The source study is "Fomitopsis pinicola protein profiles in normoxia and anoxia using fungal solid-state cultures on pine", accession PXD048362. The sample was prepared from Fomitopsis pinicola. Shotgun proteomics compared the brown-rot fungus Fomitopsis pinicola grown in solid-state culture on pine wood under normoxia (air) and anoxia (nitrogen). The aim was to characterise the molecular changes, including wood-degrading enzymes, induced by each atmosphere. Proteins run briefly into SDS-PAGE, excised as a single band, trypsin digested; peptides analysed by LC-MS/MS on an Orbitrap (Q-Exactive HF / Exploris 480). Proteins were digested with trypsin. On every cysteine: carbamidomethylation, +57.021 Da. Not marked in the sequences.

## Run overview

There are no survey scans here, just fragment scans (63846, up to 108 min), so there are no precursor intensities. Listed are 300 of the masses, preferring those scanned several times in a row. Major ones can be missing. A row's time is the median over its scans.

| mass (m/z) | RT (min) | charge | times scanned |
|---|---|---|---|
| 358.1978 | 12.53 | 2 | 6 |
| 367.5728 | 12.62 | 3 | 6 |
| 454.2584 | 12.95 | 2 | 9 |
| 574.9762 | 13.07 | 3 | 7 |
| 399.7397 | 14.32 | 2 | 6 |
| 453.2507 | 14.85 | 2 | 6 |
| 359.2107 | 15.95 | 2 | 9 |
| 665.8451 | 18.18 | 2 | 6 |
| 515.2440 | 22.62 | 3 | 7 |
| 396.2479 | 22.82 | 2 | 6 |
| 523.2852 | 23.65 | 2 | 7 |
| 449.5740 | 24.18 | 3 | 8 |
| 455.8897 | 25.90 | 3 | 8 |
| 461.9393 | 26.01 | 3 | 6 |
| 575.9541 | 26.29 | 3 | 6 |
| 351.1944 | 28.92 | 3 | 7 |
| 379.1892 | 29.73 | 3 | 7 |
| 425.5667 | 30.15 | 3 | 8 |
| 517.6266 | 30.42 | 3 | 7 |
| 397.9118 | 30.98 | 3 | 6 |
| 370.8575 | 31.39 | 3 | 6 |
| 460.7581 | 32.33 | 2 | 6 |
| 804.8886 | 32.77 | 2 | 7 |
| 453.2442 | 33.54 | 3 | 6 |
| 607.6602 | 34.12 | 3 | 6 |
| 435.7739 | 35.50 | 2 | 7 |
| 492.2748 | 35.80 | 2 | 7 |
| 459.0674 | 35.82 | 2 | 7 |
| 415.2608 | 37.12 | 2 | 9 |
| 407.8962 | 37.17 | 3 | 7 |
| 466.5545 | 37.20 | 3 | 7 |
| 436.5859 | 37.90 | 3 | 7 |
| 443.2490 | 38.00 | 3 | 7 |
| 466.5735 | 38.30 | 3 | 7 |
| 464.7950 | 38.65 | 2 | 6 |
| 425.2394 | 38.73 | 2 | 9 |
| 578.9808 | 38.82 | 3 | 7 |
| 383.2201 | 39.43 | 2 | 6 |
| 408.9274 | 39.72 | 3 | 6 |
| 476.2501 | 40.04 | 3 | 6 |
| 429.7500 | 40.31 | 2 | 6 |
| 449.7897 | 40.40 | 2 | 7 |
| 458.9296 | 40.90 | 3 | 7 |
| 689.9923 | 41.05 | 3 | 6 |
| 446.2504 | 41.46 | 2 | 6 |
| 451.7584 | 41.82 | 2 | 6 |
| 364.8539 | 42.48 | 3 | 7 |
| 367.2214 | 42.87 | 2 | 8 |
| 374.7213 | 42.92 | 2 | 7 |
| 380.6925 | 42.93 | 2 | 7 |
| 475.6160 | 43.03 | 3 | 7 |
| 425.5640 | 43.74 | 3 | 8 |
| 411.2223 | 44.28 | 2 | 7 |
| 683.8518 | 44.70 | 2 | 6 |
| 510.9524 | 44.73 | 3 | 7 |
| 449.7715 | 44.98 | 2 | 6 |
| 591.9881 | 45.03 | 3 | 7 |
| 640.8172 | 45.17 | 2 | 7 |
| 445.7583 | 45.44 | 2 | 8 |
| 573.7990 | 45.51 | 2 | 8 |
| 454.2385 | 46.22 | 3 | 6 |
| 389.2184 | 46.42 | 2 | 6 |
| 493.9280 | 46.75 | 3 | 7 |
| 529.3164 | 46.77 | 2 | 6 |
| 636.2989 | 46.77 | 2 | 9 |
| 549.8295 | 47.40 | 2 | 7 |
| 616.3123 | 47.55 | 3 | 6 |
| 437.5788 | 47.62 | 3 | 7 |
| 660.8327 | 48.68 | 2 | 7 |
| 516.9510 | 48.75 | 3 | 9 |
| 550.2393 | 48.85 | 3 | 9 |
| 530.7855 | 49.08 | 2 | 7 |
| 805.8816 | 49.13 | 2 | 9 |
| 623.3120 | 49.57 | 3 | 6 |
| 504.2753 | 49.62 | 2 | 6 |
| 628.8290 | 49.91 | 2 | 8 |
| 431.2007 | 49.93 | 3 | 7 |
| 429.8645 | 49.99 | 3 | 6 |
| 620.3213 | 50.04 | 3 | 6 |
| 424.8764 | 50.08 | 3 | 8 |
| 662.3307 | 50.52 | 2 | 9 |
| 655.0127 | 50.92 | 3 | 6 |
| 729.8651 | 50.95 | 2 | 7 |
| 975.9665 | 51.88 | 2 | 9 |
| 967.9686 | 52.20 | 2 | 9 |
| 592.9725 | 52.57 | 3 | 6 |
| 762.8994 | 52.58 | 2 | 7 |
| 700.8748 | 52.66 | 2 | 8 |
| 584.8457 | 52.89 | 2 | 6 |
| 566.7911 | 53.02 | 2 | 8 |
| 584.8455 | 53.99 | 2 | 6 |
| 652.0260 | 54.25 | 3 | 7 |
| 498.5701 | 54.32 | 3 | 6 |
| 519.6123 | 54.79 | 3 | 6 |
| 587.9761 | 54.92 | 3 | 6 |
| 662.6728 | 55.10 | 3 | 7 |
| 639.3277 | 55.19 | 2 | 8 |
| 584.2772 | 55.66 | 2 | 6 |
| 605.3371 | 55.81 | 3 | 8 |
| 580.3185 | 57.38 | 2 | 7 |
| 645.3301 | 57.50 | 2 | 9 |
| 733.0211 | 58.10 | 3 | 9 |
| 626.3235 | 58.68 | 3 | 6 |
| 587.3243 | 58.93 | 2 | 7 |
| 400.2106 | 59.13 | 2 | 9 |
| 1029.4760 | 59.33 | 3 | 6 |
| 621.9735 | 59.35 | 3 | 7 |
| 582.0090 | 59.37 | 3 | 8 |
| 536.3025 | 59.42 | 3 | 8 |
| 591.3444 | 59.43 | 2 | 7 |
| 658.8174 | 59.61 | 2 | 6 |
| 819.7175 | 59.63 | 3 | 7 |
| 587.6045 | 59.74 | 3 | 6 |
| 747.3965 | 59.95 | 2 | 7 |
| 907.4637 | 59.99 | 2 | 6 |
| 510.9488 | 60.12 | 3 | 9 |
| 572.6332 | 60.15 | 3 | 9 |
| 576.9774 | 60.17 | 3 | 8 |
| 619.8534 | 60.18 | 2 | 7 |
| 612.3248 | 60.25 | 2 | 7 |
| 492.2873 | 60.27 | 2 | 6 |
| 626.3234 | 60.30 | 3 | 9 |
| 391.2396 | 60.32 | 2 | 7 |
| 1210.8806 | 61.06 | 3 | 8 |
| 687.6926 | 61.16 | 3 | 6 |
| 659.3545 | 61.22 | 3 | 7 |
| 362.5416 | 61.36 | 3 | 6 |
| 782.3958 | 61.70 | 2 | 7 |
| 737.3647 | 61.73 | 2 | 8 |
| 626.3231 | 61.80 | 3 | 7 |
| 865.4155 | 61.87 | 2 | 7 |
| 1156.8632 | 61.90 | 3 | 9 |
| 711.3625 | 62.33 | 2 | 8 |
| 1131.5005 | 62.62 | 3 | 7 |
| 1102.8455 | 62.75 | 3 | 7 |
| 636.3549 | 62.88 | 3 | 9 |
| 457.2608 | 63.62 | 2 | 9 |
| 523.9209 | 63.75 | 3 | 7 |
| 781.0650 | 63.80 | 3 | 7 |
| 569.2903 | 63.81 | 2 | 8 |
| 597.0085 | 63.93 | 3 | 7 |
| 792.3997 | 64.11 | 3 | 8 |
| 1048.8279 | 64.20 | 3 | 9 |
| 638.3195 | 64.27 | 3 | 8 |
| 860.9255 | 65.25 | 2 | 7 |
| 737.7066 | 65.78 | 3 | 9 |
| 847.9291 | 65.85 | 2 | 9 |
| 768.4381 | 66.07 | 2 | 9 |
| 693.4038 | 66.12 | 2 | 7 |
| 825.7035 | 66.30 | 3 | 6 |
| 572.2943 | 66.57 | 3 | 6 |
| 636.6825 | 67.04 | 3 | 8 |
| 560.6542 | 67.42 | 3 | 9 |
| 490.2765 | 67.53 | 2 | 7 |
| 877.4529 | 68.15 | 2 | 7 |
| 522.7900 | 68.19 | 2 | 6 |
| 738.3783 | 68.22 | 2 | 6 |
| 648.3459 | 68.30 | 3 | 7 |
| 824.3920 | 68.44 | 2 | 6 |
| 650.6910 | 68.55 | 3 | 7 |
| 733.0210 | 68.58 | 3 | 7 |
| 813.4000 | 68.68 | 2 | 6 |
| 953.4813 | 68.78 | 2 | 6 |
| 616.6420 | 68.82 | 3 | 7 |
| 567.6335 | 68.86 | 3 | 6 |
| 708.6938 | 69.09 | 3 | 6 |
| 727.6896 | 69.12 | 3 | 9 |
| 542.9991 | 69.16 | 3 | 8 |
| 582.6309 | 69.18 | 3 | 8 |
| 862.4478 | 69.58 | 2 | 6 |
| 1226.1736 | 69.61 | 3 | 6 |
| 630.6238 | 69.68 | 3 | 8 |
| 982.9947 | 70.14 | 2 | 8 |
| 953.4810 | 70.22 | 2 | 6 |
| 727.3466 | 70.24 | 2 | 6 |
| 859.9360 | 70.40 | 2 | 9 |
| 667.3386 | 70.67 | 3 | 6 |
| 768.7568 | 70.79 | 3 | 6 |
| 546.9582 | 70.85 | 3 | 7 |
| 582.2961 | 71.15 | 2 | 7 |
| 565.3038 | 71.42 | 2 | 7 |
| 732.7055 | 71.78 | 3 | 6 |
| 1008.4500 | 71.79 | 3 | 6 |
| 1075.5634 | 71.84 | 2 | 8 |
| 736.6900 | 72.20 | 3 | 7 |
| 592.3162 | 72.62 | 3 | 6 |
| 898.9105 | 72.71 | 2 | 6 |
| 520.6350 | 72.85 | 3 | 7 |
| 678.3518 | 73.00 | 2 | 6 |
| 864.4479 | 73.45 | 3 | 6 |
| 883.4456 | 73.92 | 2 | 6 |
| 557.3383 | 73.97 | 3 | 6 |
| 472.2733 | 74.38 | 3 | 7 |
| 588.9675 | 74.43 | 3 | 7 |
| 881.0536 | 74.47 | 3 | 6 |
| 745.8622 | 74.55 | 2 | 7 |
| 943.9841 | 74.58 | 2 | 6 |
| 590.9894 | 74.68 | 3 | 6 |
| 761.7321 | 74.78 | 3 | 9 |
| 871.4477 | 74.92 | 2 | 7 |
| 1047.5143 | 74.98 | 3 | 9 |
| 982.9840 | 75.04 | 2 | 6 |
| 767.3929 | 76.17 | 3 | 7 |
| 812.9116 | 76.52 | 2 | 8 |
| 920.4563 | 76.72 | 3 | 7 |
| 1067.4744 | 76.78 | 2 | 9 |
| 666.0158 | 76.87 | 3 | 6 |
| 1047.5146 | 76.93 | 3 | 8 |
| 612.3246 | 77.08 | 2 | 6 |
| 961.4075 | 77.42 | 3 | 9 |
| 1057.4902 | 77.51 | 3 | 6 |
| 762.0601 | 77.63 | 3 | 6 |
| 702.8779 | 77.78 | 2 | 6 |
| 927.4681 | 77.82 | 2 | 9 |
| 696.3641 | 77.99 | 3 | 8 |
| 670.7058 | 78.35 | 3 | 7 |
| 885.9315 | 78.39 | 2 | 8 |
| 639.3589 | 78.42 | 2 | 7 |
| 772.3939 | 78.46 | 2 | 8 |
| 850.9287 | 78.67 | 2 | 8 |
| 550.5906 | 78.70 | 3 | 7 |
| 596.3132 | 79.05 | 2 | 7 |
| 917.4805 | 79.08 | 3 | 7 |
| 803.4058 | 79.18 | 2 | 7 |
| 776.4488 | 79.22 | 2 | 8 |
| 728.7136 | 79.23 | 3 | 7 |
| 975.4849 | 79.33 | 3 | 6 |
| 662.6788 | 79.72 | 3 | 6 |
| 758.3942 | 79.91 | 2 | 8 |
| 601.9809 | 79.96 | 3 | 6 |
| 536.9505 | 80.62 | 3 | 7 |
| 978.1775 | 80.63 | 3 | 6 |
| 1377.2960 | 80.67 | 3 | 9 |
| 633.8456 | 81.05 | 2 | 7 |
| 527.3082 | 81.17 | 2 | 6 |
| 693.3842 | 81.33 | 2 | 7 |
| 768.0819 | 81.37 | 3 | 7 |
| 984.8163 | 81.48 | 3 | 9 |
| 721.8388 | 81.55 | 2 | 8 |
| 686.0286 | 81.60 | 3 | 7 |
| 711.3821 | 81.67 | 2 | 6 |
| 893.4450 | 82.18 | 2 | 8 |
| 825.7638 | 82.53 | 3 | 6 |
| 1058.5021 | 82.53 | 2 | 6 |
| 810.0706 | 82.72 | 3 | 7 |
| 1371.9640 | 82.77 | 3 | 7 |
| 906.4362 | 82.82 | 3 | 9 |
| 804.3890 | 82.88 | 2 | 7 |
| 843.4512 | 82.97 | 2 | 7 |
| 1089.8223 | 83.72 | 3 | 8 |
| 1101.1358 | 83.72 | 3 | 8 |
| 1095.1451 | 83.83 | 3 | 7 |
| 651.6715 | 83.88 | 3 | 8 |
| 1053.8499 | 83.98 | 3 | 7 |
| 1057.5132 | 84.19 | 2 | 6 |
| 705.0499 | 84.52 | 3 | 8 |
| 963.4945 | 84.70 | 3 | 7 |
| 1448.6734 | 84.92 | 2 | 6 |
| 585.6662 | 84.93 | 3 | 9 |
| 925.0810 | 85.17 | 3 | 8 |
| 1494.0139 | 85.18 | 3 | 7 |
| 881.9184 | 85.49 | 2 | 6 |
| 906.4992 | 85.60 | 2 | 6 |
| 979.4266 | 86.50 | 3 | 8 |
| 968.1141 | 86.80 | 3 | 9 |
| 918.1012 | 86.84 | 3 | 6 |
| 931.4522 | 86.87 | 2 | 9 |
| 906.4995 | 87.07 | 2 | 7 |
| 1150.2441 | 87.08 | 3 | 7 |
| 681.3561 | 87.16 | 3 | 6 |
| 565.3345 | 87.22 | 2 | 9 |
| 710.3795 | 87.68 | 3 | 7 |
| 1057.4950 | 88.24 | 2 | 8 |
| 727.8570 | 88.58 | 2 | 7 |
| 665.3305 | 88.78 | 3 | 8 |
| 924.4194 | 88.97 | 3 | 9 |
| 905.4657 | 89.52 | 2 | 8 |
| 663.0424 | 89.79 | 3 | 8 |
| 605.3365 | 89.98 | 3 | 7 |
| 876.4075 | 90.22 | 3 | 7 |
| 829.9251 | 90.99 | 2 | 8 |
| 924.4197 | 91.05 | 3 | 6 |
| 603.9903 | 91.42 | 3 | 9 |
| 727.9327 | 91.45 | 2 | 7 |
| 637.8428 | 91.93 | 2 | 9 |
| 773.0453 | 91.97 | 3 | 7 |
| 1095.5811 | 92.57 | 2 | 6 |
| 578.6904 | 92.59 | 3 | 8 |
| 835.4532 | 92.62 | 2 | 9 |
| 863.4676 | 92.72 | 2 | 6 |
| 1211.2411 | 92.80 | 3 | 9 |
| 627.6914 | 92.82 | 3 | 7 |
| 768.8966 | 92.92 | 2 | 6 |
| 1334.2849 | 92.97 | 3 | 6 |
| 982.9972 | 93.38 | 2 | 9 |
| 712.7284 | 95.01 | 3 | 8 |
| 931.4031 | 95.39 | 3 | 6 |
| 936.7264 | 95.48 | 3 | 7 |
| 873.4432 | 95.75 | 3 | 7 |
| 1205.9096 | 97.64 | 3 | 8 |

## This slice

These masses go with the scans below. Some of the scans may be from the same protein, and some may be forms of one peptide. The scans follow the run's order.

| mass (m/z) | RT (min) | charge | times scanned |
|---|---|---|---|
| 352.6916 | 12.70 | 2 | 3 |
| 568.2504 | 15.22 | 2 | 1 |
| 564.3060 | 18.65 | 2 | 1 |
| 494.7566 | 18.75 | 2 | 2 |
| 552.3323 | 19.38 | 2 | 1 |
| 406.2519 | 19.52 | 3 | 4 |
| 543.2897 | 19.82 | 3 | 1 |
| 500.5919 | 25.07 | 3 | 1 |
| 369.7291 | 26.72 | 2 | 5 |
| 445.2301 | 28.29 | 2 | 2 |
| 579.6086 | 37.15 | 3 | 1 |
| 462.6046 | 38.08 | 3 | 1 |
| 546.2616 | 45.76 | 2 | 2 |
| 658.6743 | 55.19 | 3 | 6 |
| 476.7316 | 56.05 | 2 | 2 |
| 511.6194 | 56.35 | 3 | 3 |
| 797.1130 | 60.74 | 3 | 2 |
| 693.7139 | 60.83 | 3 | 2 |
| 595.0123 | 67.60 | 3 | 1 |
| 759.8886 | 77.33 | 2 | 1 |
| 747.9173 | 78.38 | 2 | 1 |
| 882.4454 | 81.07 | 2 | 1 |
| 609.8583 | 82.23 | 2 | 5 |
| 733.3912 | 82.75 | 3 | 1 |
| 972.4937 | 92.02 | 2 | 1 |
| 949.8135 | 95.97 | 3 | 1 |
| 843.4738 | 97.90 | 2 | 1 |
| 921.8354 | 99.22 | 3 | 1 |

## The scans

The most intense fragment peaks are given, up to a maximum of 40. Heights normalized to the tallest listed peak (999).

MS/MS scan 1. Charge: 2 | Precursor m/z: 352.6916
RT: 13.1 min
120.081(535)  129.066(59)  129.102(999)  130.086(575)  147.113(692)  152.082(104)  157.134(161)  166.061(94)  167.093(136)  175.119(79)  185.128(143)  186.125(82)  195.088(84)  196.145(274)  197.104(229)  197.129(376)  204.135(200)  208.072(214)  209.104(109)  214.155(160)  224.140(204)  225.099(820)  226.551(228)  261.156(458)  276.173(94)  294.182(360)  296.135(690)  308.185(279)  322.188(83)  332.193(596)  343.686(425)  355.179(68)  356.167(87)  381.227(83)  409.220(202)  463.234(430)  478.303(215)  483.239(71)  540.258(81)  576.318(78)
Putative peptide: QLMAGGK
Probability correct: 99%
Identified fragments: 129.10 y1-18, 130.09 y1-17, 147.11 y1, 186.13 y2-18, 204.14 y2, 214.16 a2, 224.14 b2-18, 261.16 y3, 332.19 y4, 343.69 parent-18(2+), 355.18 b3-18, 356.17 b3-17, 463.23 y5, 483.24 b5-18, 540.26 b6-18, 576.32 y6

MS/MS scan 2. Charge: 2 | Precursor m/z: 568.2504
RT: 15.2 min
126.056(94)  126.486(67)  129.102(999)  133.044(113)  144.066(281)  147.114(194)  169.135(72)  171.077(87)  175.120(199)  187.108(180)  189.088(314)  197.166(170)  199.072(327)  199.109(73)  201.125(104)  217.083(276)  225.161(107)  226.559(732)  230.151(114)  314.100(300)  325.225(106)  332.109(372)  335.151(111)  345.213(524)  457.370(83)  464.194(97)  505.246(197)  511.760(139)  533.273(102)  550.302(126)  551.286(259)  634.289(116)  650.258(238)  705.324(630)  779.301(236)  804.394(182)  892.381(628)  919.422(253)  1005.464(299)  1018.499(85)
Putative peptide: DTDVAECPTK
Probability correct: 99%
Identified fragments: 129.10 y1-18, 133.04 imm(C(cam)), 147.11 y1, 189.09 a2, 199.07 b2-18, 217.08 b2, 230.15 y2-18, 314.10 b3-18, 332.11 b3, 345.21 y3, 505.25 y4, 634.29 y5, 705.32 y6, 804.39 y7, 919.42 y8

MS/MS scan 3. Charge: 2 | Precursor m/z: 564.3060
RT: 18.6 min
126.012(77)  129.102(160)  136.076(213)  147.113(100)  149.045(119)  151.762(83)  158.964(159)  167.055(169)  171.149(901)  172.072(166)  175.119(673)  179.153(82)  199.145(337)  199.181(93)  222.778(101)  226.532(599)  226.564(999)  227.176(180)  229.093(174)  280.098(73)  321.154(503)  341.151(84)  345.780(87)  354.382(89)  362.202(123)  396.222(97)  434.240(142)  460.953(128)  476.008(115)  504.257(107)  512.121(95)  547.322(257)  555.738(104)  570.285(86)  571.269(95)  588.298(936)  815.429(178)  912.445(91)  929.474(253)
Putative peptide: VVNGGIPENTK
Probability correct: 99%
Identified fragments: 129.10 y1-18, 147.11 y1, 171.15 a2, 199.15 b2, 229.09 NGG internal, 362.20 y3, 570.29 y5-18, 571.27 y5-17, 588.30 y5, 815.43 y8, 912.45 y9-17, 929.47 y9

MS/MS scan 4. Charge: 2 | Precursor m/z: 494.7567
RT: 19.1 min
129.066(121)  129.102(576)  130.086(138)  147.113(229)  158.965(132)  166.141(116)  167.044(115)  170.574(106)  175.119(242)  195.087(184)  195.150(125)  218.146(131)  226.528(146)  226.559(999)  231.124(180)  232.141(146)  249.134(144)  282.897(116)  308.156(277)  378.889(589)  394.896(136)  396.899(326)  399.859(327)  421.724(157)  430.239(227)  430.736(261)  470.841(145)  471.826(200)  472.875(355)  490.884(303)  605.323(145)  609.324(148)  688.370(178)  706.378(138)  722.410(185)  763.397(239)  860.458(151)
Putative peptide: AGPGTTDLTR
Probability correct: 99%
Identified fragments: 129.07 b2, 175.12 y1, 421.72 y8-18(2+), 430.74 y8(2+), 605.32 y5, 688.37 y6-18, 706.38 y6, 763.40 y7, 860.46 y8

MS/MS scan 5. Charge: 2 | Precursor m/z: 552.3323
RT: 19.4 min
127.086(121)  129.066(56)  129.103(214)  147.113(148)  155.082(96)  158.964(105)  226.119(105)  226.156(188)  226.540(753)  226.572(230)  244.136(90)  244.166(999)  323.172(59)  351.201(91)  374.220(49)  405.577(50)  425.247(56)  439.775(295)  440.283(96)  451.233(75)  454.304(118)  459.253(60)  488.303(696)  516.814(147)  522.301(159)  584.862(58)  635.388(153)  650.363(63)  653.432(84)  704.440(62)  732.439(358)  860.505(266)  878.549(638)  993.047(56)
Putative peptide: AGPPQAKPIPK
Probability correct: 99%
Identified fragments: 127.09 GP-28 internal, 129.07 b2, 129.10 y1-18, 147.11 y1, 155.08 GP internal, 226.12 b3, 226.16 y2-18, 244.17 y2, 323.17 b4, 439.78 y8(2+), 451.23 b5, 454.30 y4, 488.30 y9(2+), 516.81 y10(2+), 522.30 PPQAK internal, 635.39 PQAKPI internal, 650.36 b7, 653.43 y6, 860.51 b9, 878.55 y8

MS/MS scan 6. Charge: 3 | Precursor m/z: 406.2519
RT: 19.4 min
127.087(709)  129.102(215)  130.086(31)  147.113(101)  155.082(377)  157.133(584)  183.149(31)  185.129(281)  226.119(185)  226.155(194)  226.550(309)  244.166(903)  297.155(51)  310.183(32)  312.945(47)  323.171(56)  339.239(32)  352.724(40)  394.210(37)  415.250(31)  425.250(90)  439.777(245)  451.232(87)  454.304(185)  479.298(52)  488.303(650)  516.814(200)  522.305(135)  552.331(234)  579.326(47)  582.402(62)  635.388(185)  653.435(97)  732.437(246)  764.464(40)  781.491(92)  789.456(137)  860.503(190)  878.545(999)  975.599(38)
Against scan 5, the neutral mass is about 113.08 Da heavier. Recurring here: that scan's y1, y2, y4, y6, y8, y8(2+), y9(2+) and y10(2+).
Putative peptide: IAGPPQAKPIPK
Probability correct: 99%
Identified fragments: 127.09 GP-28 internal, 129.10 y1-18, 130.09 y1-17, 147.11 y1, 155.08 GP internal, 157.13 a2, 185.13 b2, 226.12 PQ internal, 226.16 y2-18, 244.17 y2, 297.16 PQA internal, 323.17 PPQ internal, 339.24 y3-18, 394.21 PPQA internal, 425.25 PQAK internal, 439.78 y8(2+), 454.30 y4, 488.30 y9(2+), 516.81 y10(2+), 522.31 PPQAK internal, 552.33 y11(2+), 582.40 y5, 635.39 PQAKPI internal, 653.44 y6, 764.46 y7-17, 781.49 y7, 860.50 b9, 878.55 y8, 975.60 y9

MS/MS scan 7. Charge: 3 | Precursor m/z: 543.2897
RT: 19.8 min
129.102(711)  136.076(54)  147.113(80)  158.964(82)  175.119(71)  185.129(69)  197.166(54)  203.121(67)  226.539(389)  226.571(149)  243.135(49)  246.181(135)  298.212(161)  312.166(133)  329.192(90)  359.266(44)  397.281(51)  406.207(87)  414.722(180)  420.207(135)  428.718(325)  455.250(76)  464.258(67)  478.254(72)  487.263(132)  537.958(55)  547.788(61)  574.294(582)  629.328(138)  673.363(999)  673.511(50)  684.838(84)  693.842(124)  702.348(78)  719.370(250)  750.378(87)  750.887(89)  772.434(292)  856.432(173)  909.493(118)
Putative peptide: KLEYGQHVVSGTPGR
Probability correct: 99%
Identified fragments: 136.08 imm(Y), 175.12 y1, 243.14 LE internal, 312.17 y3-17, 329.19 y3, 420.21 b7-17(2+), 428.72 b7(2+), 455.25 y9(2+), 464.26 QHVV internal, 478.25 b8(2+), 487.26 y5, 547.79 y11(2+), 574.29 y6, 629.33 y12(2+), 673.36 y7, 684.84 y13-18(2+), 693.84 y13(2+), 702.35 b6-17, 719.37 b6, 750.38 y14(2+), 772.43 y8, 856.43 b7, 909.49 y9

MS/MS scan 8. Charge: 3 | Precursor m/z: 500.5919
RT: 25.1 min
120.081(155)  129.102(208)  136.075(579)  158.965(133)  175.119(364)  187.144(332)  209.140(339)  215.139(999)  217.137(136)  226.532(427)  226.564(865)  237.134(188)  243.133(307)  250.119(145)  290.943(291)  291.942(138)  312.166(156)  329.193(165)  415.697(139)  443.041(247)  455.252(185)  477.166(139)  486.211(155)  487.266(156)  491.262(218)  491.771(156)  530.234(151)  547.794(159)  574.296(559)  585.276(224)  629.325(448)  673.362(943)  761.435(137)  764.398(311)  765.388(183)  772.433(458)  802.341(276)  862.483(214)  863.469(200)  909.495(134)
Against scan 7, the neutral mass is about 128.09 Da lighter. The peaks in common include scan 7's y5, y6, y7, y8, y9, y9(2+), y11(2+) and y12(2+).
Putative peptide: LEYGQHVVSGTPGR
Probability correct: 99%
Identified fragments: 136.08 imm(Y), 175.12 y1, 209.14 HV-28 internal, 215.14 a2, 237.13 HV internal, 243.13 b2, 312.17 y3-17, 329.19 y3, 455.25 y9(2+), 486.21 YGQH internal, 487.27 y5, 547.79 y11(2+), 574.30 y6, 629.33 y12(2+), 673.36 y7, 772.43 y8, 909.50 y9

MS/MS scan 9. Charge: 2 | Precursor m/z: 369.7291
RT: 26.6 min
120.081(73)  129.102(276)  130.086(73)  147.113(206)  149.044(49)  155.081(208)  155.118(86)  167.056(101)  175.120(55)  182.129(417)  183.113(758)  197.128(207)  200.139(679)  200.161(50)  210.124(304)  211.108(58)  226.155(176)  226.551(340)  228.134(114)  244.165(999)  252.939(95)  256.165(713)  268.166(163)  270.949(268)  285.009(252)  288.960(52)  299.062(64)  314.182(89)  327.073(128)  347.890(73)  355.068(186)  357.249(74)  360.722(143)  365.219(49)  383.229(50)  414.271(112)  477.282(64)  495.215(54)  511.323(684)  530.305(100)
Putative peptide: QVPGLPK
Probability correct: 99%
Identified fragments: 129.10 y1-18, 130.09 y1-17, 147.11 y1, 155.08 PG internal, 197.13 VP internal, 200.14 a2, 210.12 b2-18, 211.11 b2-17, 226.16 y2-18, 228.13 b2, 244.17 y2, 256.17 y5(2+), 268.17 PGL internal, 357.25 y3, 360.72 parent-18(2+), 365.22 PGLP internal, 414.27 y4, 477.28 b5-18, 511.32 y5

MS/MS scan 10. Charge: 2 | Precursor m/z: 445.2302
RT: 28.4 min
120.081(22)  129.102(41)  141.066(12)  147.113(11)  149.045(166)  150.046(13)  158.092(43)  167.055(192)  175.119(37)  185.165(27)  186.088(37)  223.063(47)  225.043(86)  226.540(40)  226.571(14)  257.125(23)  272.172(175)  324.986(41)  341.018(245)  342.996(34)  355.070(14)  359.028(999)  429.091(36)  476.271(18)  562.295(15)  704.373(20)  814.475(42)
Putative peptide: NAAVFDPR
Probability correct: 90%
Identified fragments: 120.08 imm(F), 158.09 a2, 175.12 y1, 186.09 b2, 257.13 b3, 272.17 y2, 704.37 y6

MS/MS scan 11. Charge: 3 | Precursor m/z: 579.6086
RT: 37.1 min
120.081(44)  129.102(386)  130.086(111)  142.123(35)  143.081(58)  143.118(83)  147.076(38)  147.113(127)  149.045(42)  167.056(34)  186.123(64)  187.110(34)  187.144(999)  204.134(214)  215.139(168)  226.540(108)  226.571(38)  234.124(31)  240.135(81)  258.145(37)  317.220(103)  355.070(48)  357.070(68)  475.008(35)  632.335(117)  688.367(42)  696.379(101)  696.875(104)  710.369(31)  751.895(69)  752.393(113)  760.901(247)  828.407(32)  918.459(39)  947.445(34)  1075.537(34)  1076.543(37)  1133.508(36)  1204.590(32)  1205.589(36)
Putative peptide: AANFTVSSMHGEMVQK
Probability correct: 90%
Identified fragments: 120.08 imm(F), 129.10 y1-18, 130.09 y1-17, 143.08 b2, 147.11 y1, 258.15 y2-17, 828.41 y7, 1133.51 y10

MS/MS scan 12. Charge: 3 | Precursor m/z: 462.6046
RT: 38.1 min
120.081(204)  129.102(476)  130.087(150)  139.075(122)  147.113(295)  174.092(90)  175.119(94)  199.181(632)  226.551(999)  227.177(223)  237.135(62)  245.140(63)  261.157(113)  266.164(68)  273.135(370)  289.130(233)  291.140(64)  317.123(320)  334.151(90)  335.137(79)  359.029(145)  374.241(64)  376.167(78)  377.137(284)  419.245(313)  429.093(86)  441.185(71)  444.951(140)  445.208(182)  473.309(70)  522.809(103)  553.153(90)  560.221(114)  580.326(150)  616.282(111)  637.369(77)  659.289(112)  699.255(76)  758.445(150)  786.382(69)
Putative peptide: LLDGTKGEVVLGGK
Probability correct: 99%
Identified fragments: 129.10 y1-18, 130.09 y1-17, 147.11 y1, 199.18 a2, 227.18 b2, 261.16 y3, 374.24 y4, 473.31 y5, 522.81 y11(2+), 580.33 y12(2+), 758.45 y8

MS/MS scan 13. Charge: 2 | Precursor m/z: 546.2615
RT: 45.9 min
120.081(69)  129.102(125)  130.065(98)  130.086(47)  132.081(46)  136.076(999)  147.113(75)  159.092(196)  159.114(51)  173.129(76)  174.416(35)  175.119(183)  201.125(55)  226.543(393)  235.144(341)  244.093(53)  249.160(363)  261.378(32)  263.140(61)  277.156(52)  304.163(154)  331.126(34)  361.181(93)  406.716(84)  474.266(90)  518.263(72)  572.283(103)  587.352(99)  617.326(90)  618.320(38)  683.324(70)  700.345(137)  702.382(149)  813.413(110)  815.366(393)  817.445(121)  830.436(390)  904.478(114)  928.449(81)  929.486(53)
Putative peptide: YLDQSFYR
Probability correct: 99%
Identified fragments: 120.08 imm(F), 136.08 imm(Y), 175.12 y1, 244.09 DQ internal, 249.16 a2, 277.16 b2, 331.13 DQS internal, 572.28 y4, 683.32 y5-17, 700.35 y5, 815.37 y6, 928.45 y7
Likely co-fragmented peptide: YVQDILGER/2 at m/z 546.79, with 263.14 b2, 304.16 y2, 361.18 y3, 474.27 y4, 587.35 y5, 702.38 y6, 830.44 y7

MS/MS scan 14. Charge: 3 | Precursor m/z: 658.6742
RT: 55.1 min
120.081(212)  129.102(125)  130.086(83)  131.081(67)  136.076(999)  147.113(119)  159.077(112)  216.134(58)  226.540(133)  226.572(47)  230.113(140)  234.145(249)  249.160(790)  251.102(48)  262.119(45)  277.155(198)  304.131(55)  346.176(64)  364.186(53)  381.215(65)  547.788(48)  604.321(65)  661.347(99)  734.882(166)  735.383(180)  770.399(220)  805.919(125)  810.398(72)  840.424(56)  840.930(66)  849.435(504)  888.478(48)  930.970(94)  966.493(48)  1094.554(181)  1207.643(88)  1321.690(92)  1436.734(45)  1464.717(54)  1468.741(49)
Putative peptide: LYSAAFNLGARPTGSSFSK
Probability correct: 99%
Identified fragments: 120.08 imm(F), 129.10 y1-18, 130.09 y1-17, 131.08 SA-28 internal, 136.08 imm(Y), 147.11 y1, 159.08 SA internal, 216.13 y2-18, 230.11 SAA internal, 234.15 y2, 249.16 a2, 251.10 YS internal, 262.12 FN internal, 277.16 b2, 346.18 b3-18, 364.19 b3, 381.22 y3, 547.79 y11(2+), 604.32 y12(2+), 661.35 y13(2+), 734.88 y14(2+), 735.38 y14(2+) M+1, 770.40 y15(2+), 805.92 y16(2+), 810.40 y8, 840.42 y17-18(2+), 840.93 y17-17(2+), 849.44 y17(2+), 930.97 y18(2+), 966.49 y9, 1094.55 y11, 1207.64 y12, 1321.69 y13, 1468.74 y14

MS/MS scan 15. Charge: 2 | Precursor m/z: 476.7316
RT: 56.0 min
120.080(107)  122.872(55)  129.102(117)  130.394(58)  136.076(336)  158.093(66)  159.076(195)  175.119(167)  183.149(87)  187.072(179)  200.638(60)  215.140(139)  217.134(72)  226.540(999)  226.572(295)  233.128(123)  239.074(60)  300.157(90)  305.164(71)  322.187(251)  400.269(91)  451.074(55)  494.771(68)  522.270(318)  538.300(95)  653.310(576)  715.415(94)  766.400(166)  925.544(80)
Putative peptide: DAIMAEFR
Probability correct: 99%
Identified fragments: 120.08 imm(F), 158.09 y1-17, 159.08 a2, 175.12 y1, 187.07 b2, 300.16 b3, 305.16 y2-17, 322.19 y2, 522.27 y4, 653.31 y5, 766.40 y6

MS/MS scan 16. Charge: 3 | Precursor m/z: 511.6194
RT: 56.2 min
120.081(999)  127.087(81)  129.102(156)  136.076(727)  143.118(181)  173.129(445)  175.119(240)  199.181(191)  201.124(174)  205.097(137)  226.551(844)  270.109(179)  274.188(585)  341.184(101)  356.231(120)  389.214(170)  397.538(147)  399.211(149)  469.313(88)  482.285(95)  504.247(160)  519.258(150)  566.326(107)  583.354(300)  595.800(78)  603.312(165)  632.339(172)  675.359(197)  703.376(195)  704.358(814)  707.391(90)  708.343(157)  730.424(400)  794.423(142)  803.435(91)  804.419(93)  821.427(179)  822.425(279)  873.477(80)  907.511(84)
Putative peptide: KGVAINFVTVDDVR
Probability correct: 99%
Identified fragments: 120.08 imm(F), 173.13 VT-28 internal, 175.12 y1, 201.12 VT internal, 274.19 y2, 356.23 b4, 389.21 y3, 469.31 b5, 504.25 y4, 566.33 b6-17, 583.35 b6, 603.31 y5, 704.36 y6, 730.42 b7, 803.44 y7

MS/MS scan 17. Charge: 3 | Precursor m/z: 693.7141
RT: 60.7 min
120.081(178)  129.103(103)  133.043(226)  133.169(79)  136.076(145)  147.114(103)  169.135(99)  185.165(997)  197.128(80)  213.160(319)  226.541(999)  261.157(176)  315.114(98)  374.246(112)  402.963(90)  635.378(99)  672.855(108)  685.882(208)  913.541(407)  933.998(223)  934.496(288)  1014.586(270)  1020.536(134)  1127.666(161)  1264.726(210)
Putative peptide: IVCTAAAQHLTPVTLELGGK
Probability correct: 90%
Identified fragments: 129.10 y1-18, 133.04 imm(C(cam)), 147.11 y1, 169.14 PV-28 internal, 185.17 a2, 197.13 PV internal, 213.16 b2, 261.16 y3, 374.25 y4, 672.86 b13-18(2+), 913.54 y9, 934.00 y18(2+), 934.50 y18(2+) M+1, 1014.59 y10, 1127.67 y11, 1264.73 y12

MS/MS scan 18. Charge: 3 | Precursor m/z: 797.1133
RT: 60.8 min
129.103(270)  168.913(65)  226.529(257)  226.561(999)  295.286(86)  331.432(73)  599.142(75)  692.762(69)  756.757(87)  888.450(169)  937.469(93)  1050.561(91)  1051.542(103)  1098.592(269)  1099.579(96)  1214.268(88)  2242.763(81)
Putative peptide: VVHGSQSIEILKPLPAVSGSGWK
Probability correct: 60%
Runners-up: something unlisted (confidence 40%)
Identified fragments: 129.10 y1-18, 888.45 y9, 937.47 b9, 1050.56 b10, 1098.59 y11

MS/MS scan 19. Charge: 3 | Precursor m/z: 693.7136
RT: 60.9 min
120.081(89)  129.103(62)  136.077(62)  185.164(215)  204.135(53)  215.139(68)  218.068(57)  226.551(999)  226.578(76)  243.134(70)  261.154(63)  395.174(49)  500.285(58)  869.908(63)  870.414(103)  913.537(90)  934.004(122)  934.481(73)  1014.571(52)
Same precursor as scan 17 and at about the same time. The peaks in common include scan 17's y3, y9, y10 and y18(2+).
Putative peptide: IVCTAAAQHLTPVTLELGGK
Probability correct: 90%
Identified fragments: 129.10 y1-18, 185.16 a2, 204.14 y2, 261.15 y3, 913.54 y9, 934.00 y18(2+), 1014.57 y10

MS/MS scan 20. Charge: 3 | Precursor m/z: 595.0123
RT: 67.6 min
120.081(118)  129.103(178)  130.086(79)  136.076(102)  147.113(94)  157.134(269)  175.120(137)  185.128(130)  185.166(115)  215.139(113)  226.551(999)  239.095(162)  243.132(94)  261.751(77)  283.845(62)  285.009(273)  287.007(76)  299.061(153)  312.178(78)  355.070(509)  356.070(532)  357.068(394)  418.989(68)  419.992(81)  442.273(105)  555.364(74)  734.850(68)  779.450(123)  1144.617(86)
Putative peptide: AIELLVDHIHSIPIGR
Probability correct: 90%
Identified fragments: 157.13 a2, 175.12 y1, 185.13 b2, 442.27 y4, 555.36 y5, 779.45 y7, 1144.62 y10

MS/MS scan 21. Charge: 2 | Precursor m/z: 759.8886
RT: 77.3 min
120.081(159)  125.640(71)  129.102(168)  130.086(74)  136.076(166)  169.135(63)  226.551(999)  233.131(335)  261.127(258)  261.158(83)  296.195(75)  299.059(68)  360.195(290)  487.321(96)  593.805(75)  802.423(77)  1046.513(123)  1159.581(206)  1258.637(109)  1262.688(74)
Putative peptide: M[Oxidation]LVLDEADELLNK
Probability correct: 99%
Identified fragments: 129.10 y1-18, 130.09 y1-17, 233.13 a2, 261.13 b2, 261.16 y2, 296.20 b3-64, 360.20 b3, 487.32 y4, 802.42 y7, 1046.51 y9, 1159.58 y10, 1258.64 b11

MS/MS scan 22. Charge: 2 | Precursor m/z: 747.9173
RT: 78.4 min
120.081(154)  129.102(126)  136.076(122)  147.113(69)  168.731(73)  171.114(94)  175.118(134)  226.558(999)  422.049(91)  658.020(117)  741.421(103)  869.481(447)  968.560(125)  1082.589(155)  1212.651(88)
Putative peptide: GLLENVGAEINPIR
Probability correct: 90%
Identified fragments: 171.11 b2, 175.12 y1, 741.42 y6, 869.48 y8, 968.56 y9, 1082.59 y10

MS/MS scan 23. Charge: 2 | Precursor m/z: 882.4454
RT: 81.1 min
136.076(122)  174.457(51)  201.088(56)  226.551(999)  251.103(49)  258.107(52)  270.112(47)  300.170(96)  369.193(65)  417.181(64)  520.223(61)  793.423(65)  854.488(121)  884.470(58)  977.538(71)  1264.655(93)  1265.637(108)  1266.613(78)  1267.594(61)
Putative peptide: AGEELTADALGIVGYER
Probability correct: 90%
Identified fragments: 136.08 imm(Y), 258.11 b3, 793.42 y7, 977.54 y9, 1264.66 y12

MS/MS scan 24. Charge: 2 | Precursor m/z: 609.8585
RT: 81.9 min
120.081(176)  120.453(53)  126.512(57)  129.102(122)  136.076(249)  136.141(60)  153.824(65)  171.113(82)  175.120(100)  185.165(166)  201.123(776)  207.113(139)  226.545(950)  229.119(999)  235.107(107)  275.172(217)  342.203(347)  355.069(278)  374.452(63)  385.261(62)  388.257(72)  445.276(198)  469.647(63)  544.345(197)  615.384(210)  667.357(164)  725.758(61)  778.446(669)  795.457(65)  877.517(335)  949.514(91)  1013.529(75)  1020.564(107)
Putative peptide: DLLVYAVGIGAK
Probability correct: 99%
Identified fragments: 129.10 y1-18, 136.08 imm(Y), 171.11 AV internal, 201.12 a2, 207.11 YA-28 internal, 229.12 b2, 235.11 YA internal, 275.17 y3, 342.20 b3, 388.26 y4, 445.28 y5, 544.35 y6, 615.38 y7, 778.45 y8, 877.52 y9

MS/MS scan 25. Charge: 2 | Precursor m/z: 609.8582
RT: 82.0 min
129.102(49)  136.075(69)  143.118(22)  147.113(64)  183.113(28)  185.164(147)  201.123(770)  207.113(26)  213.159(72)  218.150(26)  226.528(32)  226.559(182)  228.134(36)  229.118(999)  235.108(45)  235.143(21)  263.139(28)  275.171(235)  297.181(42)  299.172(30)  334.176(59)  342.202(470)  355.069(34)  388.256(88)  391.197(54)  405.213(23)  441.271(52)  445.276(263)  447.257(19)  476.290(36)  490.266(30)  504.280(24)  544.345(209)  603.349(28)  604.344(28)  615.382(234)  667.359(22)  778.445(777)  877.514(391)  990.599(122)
The same precursor as scan 24 and at about the same time. Recurring here: that scan's b3, y3, y4, y5, y6, y7, y8 and y9.
Putative peptide: DLLVYAVGIGAK
Probability correct: 99%
Identified fragments: 129.10 y1-18, 136.08 imm(Y), 147.11 y1, 185.16 LV-28 internal, 201.12 a2, 207.11 YA-28 internal, 213.16 LV internal, 218.15 y2, 228.13 AVG internal, 229.12 b2, 235.11 YA internal, 235.14 VY-28 internal, 263.14 VY internal, 275.17 y3, 299.17 GIGA internal, 334.18 VYA internal, 342.20 b3, 388.26 y4, 391.20 YAVG internal, 441.27 b4, 445.28 y5, 447.26 LVYA internal, 544.35 y6, 615.38 y7, 778.45 y8, 877.51 y9, 990.60 y10

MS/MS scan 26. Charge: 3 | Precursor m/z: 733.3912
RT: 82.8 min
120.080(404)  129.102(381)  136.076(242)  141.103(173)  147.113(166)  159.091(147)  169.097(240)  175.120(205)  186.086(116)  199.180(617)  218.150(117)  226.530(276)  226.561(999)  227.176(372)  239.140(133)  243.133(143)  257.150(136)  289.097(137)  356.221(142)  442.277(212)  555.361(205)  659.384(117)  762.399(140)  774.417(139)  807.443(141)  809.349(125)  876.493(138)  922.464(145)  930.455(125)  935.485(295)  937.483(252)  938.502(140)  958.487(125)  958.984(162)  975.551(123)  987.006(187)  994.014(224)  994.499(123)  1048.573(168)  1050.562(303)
Putative peptide: LLELQWDHILYTGNANVAK
Probability correct: 90%
Identified fragments: 129.10 y1-18, 136.08 imm(Y), 147.11 y1, 159.09 imm(W), 199.18 a2, 218.15 y2, 227.18 b2, 356.22 b3, 774.42 y8, 937.48 y9, 1050.56 y10

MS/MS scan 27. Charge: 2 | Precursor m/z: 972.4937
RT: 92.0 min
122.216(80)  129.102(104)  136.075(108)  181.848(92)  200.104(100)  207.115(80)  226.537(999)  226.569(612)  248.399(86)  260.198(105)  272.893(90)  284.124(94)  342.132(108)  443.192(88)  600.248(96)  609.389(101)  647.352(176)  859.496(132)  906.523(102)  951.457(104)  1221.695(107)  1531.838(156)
Putative peptide: APDESDGTELNSLILEIK
Probability correct: 50%
Runners-up: APDESDGTELNSLLLEIK (confidence 10%); something unlisted (confidence 40%)
The sequence fits with Ile and with Leu.
Identified fragments under the best match: 129.10 y1-18, 260.20 y2, 284.12 b3, 1531.84 y14

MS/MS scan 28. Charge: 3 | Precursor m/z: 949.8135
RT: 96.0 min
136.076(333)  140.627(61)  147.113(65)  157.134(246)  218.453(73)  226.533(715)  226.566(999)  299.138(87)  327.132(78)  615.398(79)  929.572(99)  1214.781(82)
Putative peptide: ALYDDLGRAPDESDGTELNSLILEIK
Probability correct: 55%
Runners-up: something unlisted (confidence 45%)
Identified fragments: 136.08 imm(Y), 147.11 y1, 157.13 a2, 615.40 y5, 929.57 y8

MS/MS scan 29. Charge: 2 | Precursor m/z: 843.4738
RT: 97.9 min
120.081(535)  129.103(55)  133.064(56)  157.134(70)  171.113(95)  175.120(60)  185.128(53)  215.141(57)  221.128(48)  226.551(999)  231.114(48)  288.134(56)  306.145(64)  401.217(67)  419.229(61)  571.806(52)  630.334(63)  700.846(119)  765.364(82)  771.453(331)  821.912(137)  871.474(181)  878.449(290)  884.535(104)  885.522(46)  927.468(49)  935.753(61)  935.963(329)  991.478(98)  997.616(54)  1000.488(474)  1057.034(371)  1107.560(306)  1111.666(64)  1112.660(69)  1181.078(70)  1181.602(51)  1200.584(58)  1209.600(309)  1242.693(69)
Putative peptide: AISTAMNLIPIVWTR
Probability correct: 90%
Identified fragments: 157.13 a2, 175.12 y1, 185.13 b2, 771.45 y6, 884.54 y7, 997.62 y8, 1111.67 y9, 1112.66 y9 M+1, 1242.69 y10

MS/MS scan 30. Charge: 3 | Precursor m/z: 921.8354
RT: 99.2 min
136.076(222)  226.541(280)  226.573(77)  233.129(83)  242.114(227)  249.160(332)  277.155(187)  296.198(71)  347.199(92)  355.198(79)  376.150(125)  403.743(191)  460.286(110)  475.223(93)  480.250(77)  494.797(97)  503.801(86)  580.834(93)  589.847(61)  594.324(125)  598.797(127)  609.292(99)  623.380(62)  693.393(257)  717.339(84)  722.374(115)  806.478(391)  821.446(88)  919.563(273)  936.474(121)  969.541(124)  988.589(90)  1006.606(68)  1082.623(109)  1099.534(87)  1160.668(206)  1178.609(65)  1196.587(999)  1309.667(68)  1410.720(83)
Putative peptide: YLPPATQVVLLSATLPYDVLEMTTK
Probability correct: 99%
Identified fragments: 136.08 imm(Y), 249.16 a2, 277.16 b2, 376.15 PYD internal, 475.22 LEMT internal, 480.25 y4, 594.32 PPATQV internal, 598.80 y10(2+), 609.29 y5, 722.37 y6, 821.45 y7, 936.47 y8, 969.54 b9, 1082.62 b10, 1099.53 y9, 1196.59 y10, 1309.67 y11, 1410.72 y12

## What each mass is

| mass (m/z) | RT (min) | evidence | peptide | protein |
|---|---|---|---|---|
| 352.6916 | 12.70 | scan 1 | QLMAGGK | Uncharacterized protein (S8DQ12) |
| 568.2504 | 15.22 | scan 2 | DTDVAECPTK | chitin deacetylase (S8E7Z5) |
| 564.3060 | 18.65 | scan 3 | VVNGGIPENTK | Aldehyde dehydrogenase (S8E8Q3) |
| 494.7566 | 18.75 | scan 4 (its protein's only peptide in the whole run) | AGPGTTDLTR | Clathrin light chain (A0A165QLW7) (rests on one peptide) |
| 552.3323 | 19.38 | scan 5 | AGPPQAKPIPK | Uncharacterized protein (S8DQ12) |
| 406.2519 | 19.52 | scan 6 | IAGPPQAKPIPK | Uncharacterized protein (S8DQ12) |
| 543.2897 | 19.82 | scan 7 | KLEYGQHVVSGTPGR | RNA helicase (S8EJS7) |
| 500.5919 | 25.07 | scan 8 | LEYGQHVVSGTPGR | RNA helicase (S8EJS7) |
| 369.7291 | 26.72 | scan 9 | QVPGLPK | Uncharacterized protein (S8DQ12) |
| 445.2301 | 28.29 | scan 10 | NAAVFDPR | Aldehyde dehydrogenase (S8E8Q3) |
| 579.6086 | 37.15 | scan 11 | AANFTVSSMHGEMVQK | RNA helicase (S8EJS7) |
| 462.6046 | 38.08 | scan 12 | LLDGTKGEVVLGGK | Aldehyde dehydrogenase (S8E8Q3) |
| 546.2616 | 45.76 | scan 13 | YLDQSFYR | Aldehyde dehydrogenase (S8E8Q3) |
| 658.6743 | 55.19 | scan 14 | LYSAAFNLGARPTGSSFSK | Uncharacterized protein (S8DQ12) |
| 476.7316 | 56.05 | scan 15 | DAIMAEFR | RNA helicase (S8EJS7) |
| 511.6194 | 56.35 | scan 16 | KGVAINFVTVDDVR | RNA helicase (S8EJS7) |
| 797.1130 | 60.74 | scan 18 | VVHGSQSIEILKPLPAVSGSGWK (uncertain) | Uncharacterized protein (S8DQ12), if the peptide is right |
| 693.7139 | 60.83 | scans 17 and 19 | IVCTAAAQHLTPVTLELGGK | Aldehyde dehydrogenase (S8E8Q3) |
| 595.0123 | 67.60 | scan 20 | AIELLVDHIHSIPIGR | Vacuolar protein sorting-associated protein 41 (S8FHJ5) |
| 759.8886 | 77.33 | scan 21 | M[Oxidation]LVLDEADELLNK | RNA helicase (S8EJS7) |
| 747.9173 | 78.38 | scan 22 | GLLENVGAEINPIR | Vacuolar protein sorting-associated protein 41 (S8FHJ5) |
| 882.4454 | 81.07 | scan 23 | AGEELTADALGIVGYER | Vacuolar protein sorting-associated protein 41 (S8FHJ5) |
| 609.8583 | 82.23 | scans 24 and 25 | DLLVYAVGIGAK | Uncharacterized protein (S8DQ12) |
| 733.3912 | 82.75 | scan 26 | LLELQWDHILYTGNANVAK | Aldehyde dehydrogenase (S8E8Q3) |
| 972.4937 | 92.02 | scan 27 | APDESDGTELNSLILEIK (uncertain) | Aldehyde dehydrogenase (S8E8Q3), if the peptide is right |
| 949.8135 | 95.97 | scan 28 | ALYDDLGRAPDESDGTELNSLILEIK (uncertain) | Aldehyde dehydrogenase (S8E8Q3), if the peptide is right |
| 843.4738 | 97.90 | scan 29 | AISTAMNLIPIVWTR | chitin deacetylase (S8E7Z5) |
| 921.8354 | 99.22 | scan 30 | YLPPATQVVLLSATLPYDVLEMTTK | RNA helicase (S8EJS7) |

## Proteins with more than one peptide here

- Scans 1, 5, 6, 9, 14, 24 and 25: 6 peptides of Uncharacterized protein (FOMPIDRAFT_1026592, S8DQ12, Fomitopsis schrenkii). These scans cover residues 25-36, 74-87, 149-167 and 169-180 of its 314 residues. Scan 18 may belong here too.
- Scans 2 and 29: 2 peptides of chitin deacetylase (FOMPIDRAFT_51929, S8E7Z5, Fomitopsis schrenkii). These scans cover residues 197-206 and 314-328 of its 442 residues.
- Scans 3, 10, 12, 13, 17, 19 and 26: 6 peptides of Aldehyde dehydrogenase (FOMPIDRAFT_1023287, S8E8Q3, Fomitopsis schrenkii). These scans cover residues 166-231 and 307-320 of its 477 residues. Scans 27 and 28 may belong here too.
- Scans 7, 8, 11, 15, 16, 21 and 30: 7 peptides of RNA helicase (FOMPIDRAFT_1022210, S8EJS7, Fomitopsis schrenkii). These scans cover residues 137-151, 168-180, 192-216, 284-299, 302-309 and 359-372 of its 396 residues.
- Scans 20, 22 and 23: 3 peptides of Vacuolar protein sorting-associated protein 41 (FOMPIDRAFT_1162636, S8FHJ5, Fomitopsis schrenkii). These scans cover residues 296-312, 587-602 and 732-745 of its 887 residues.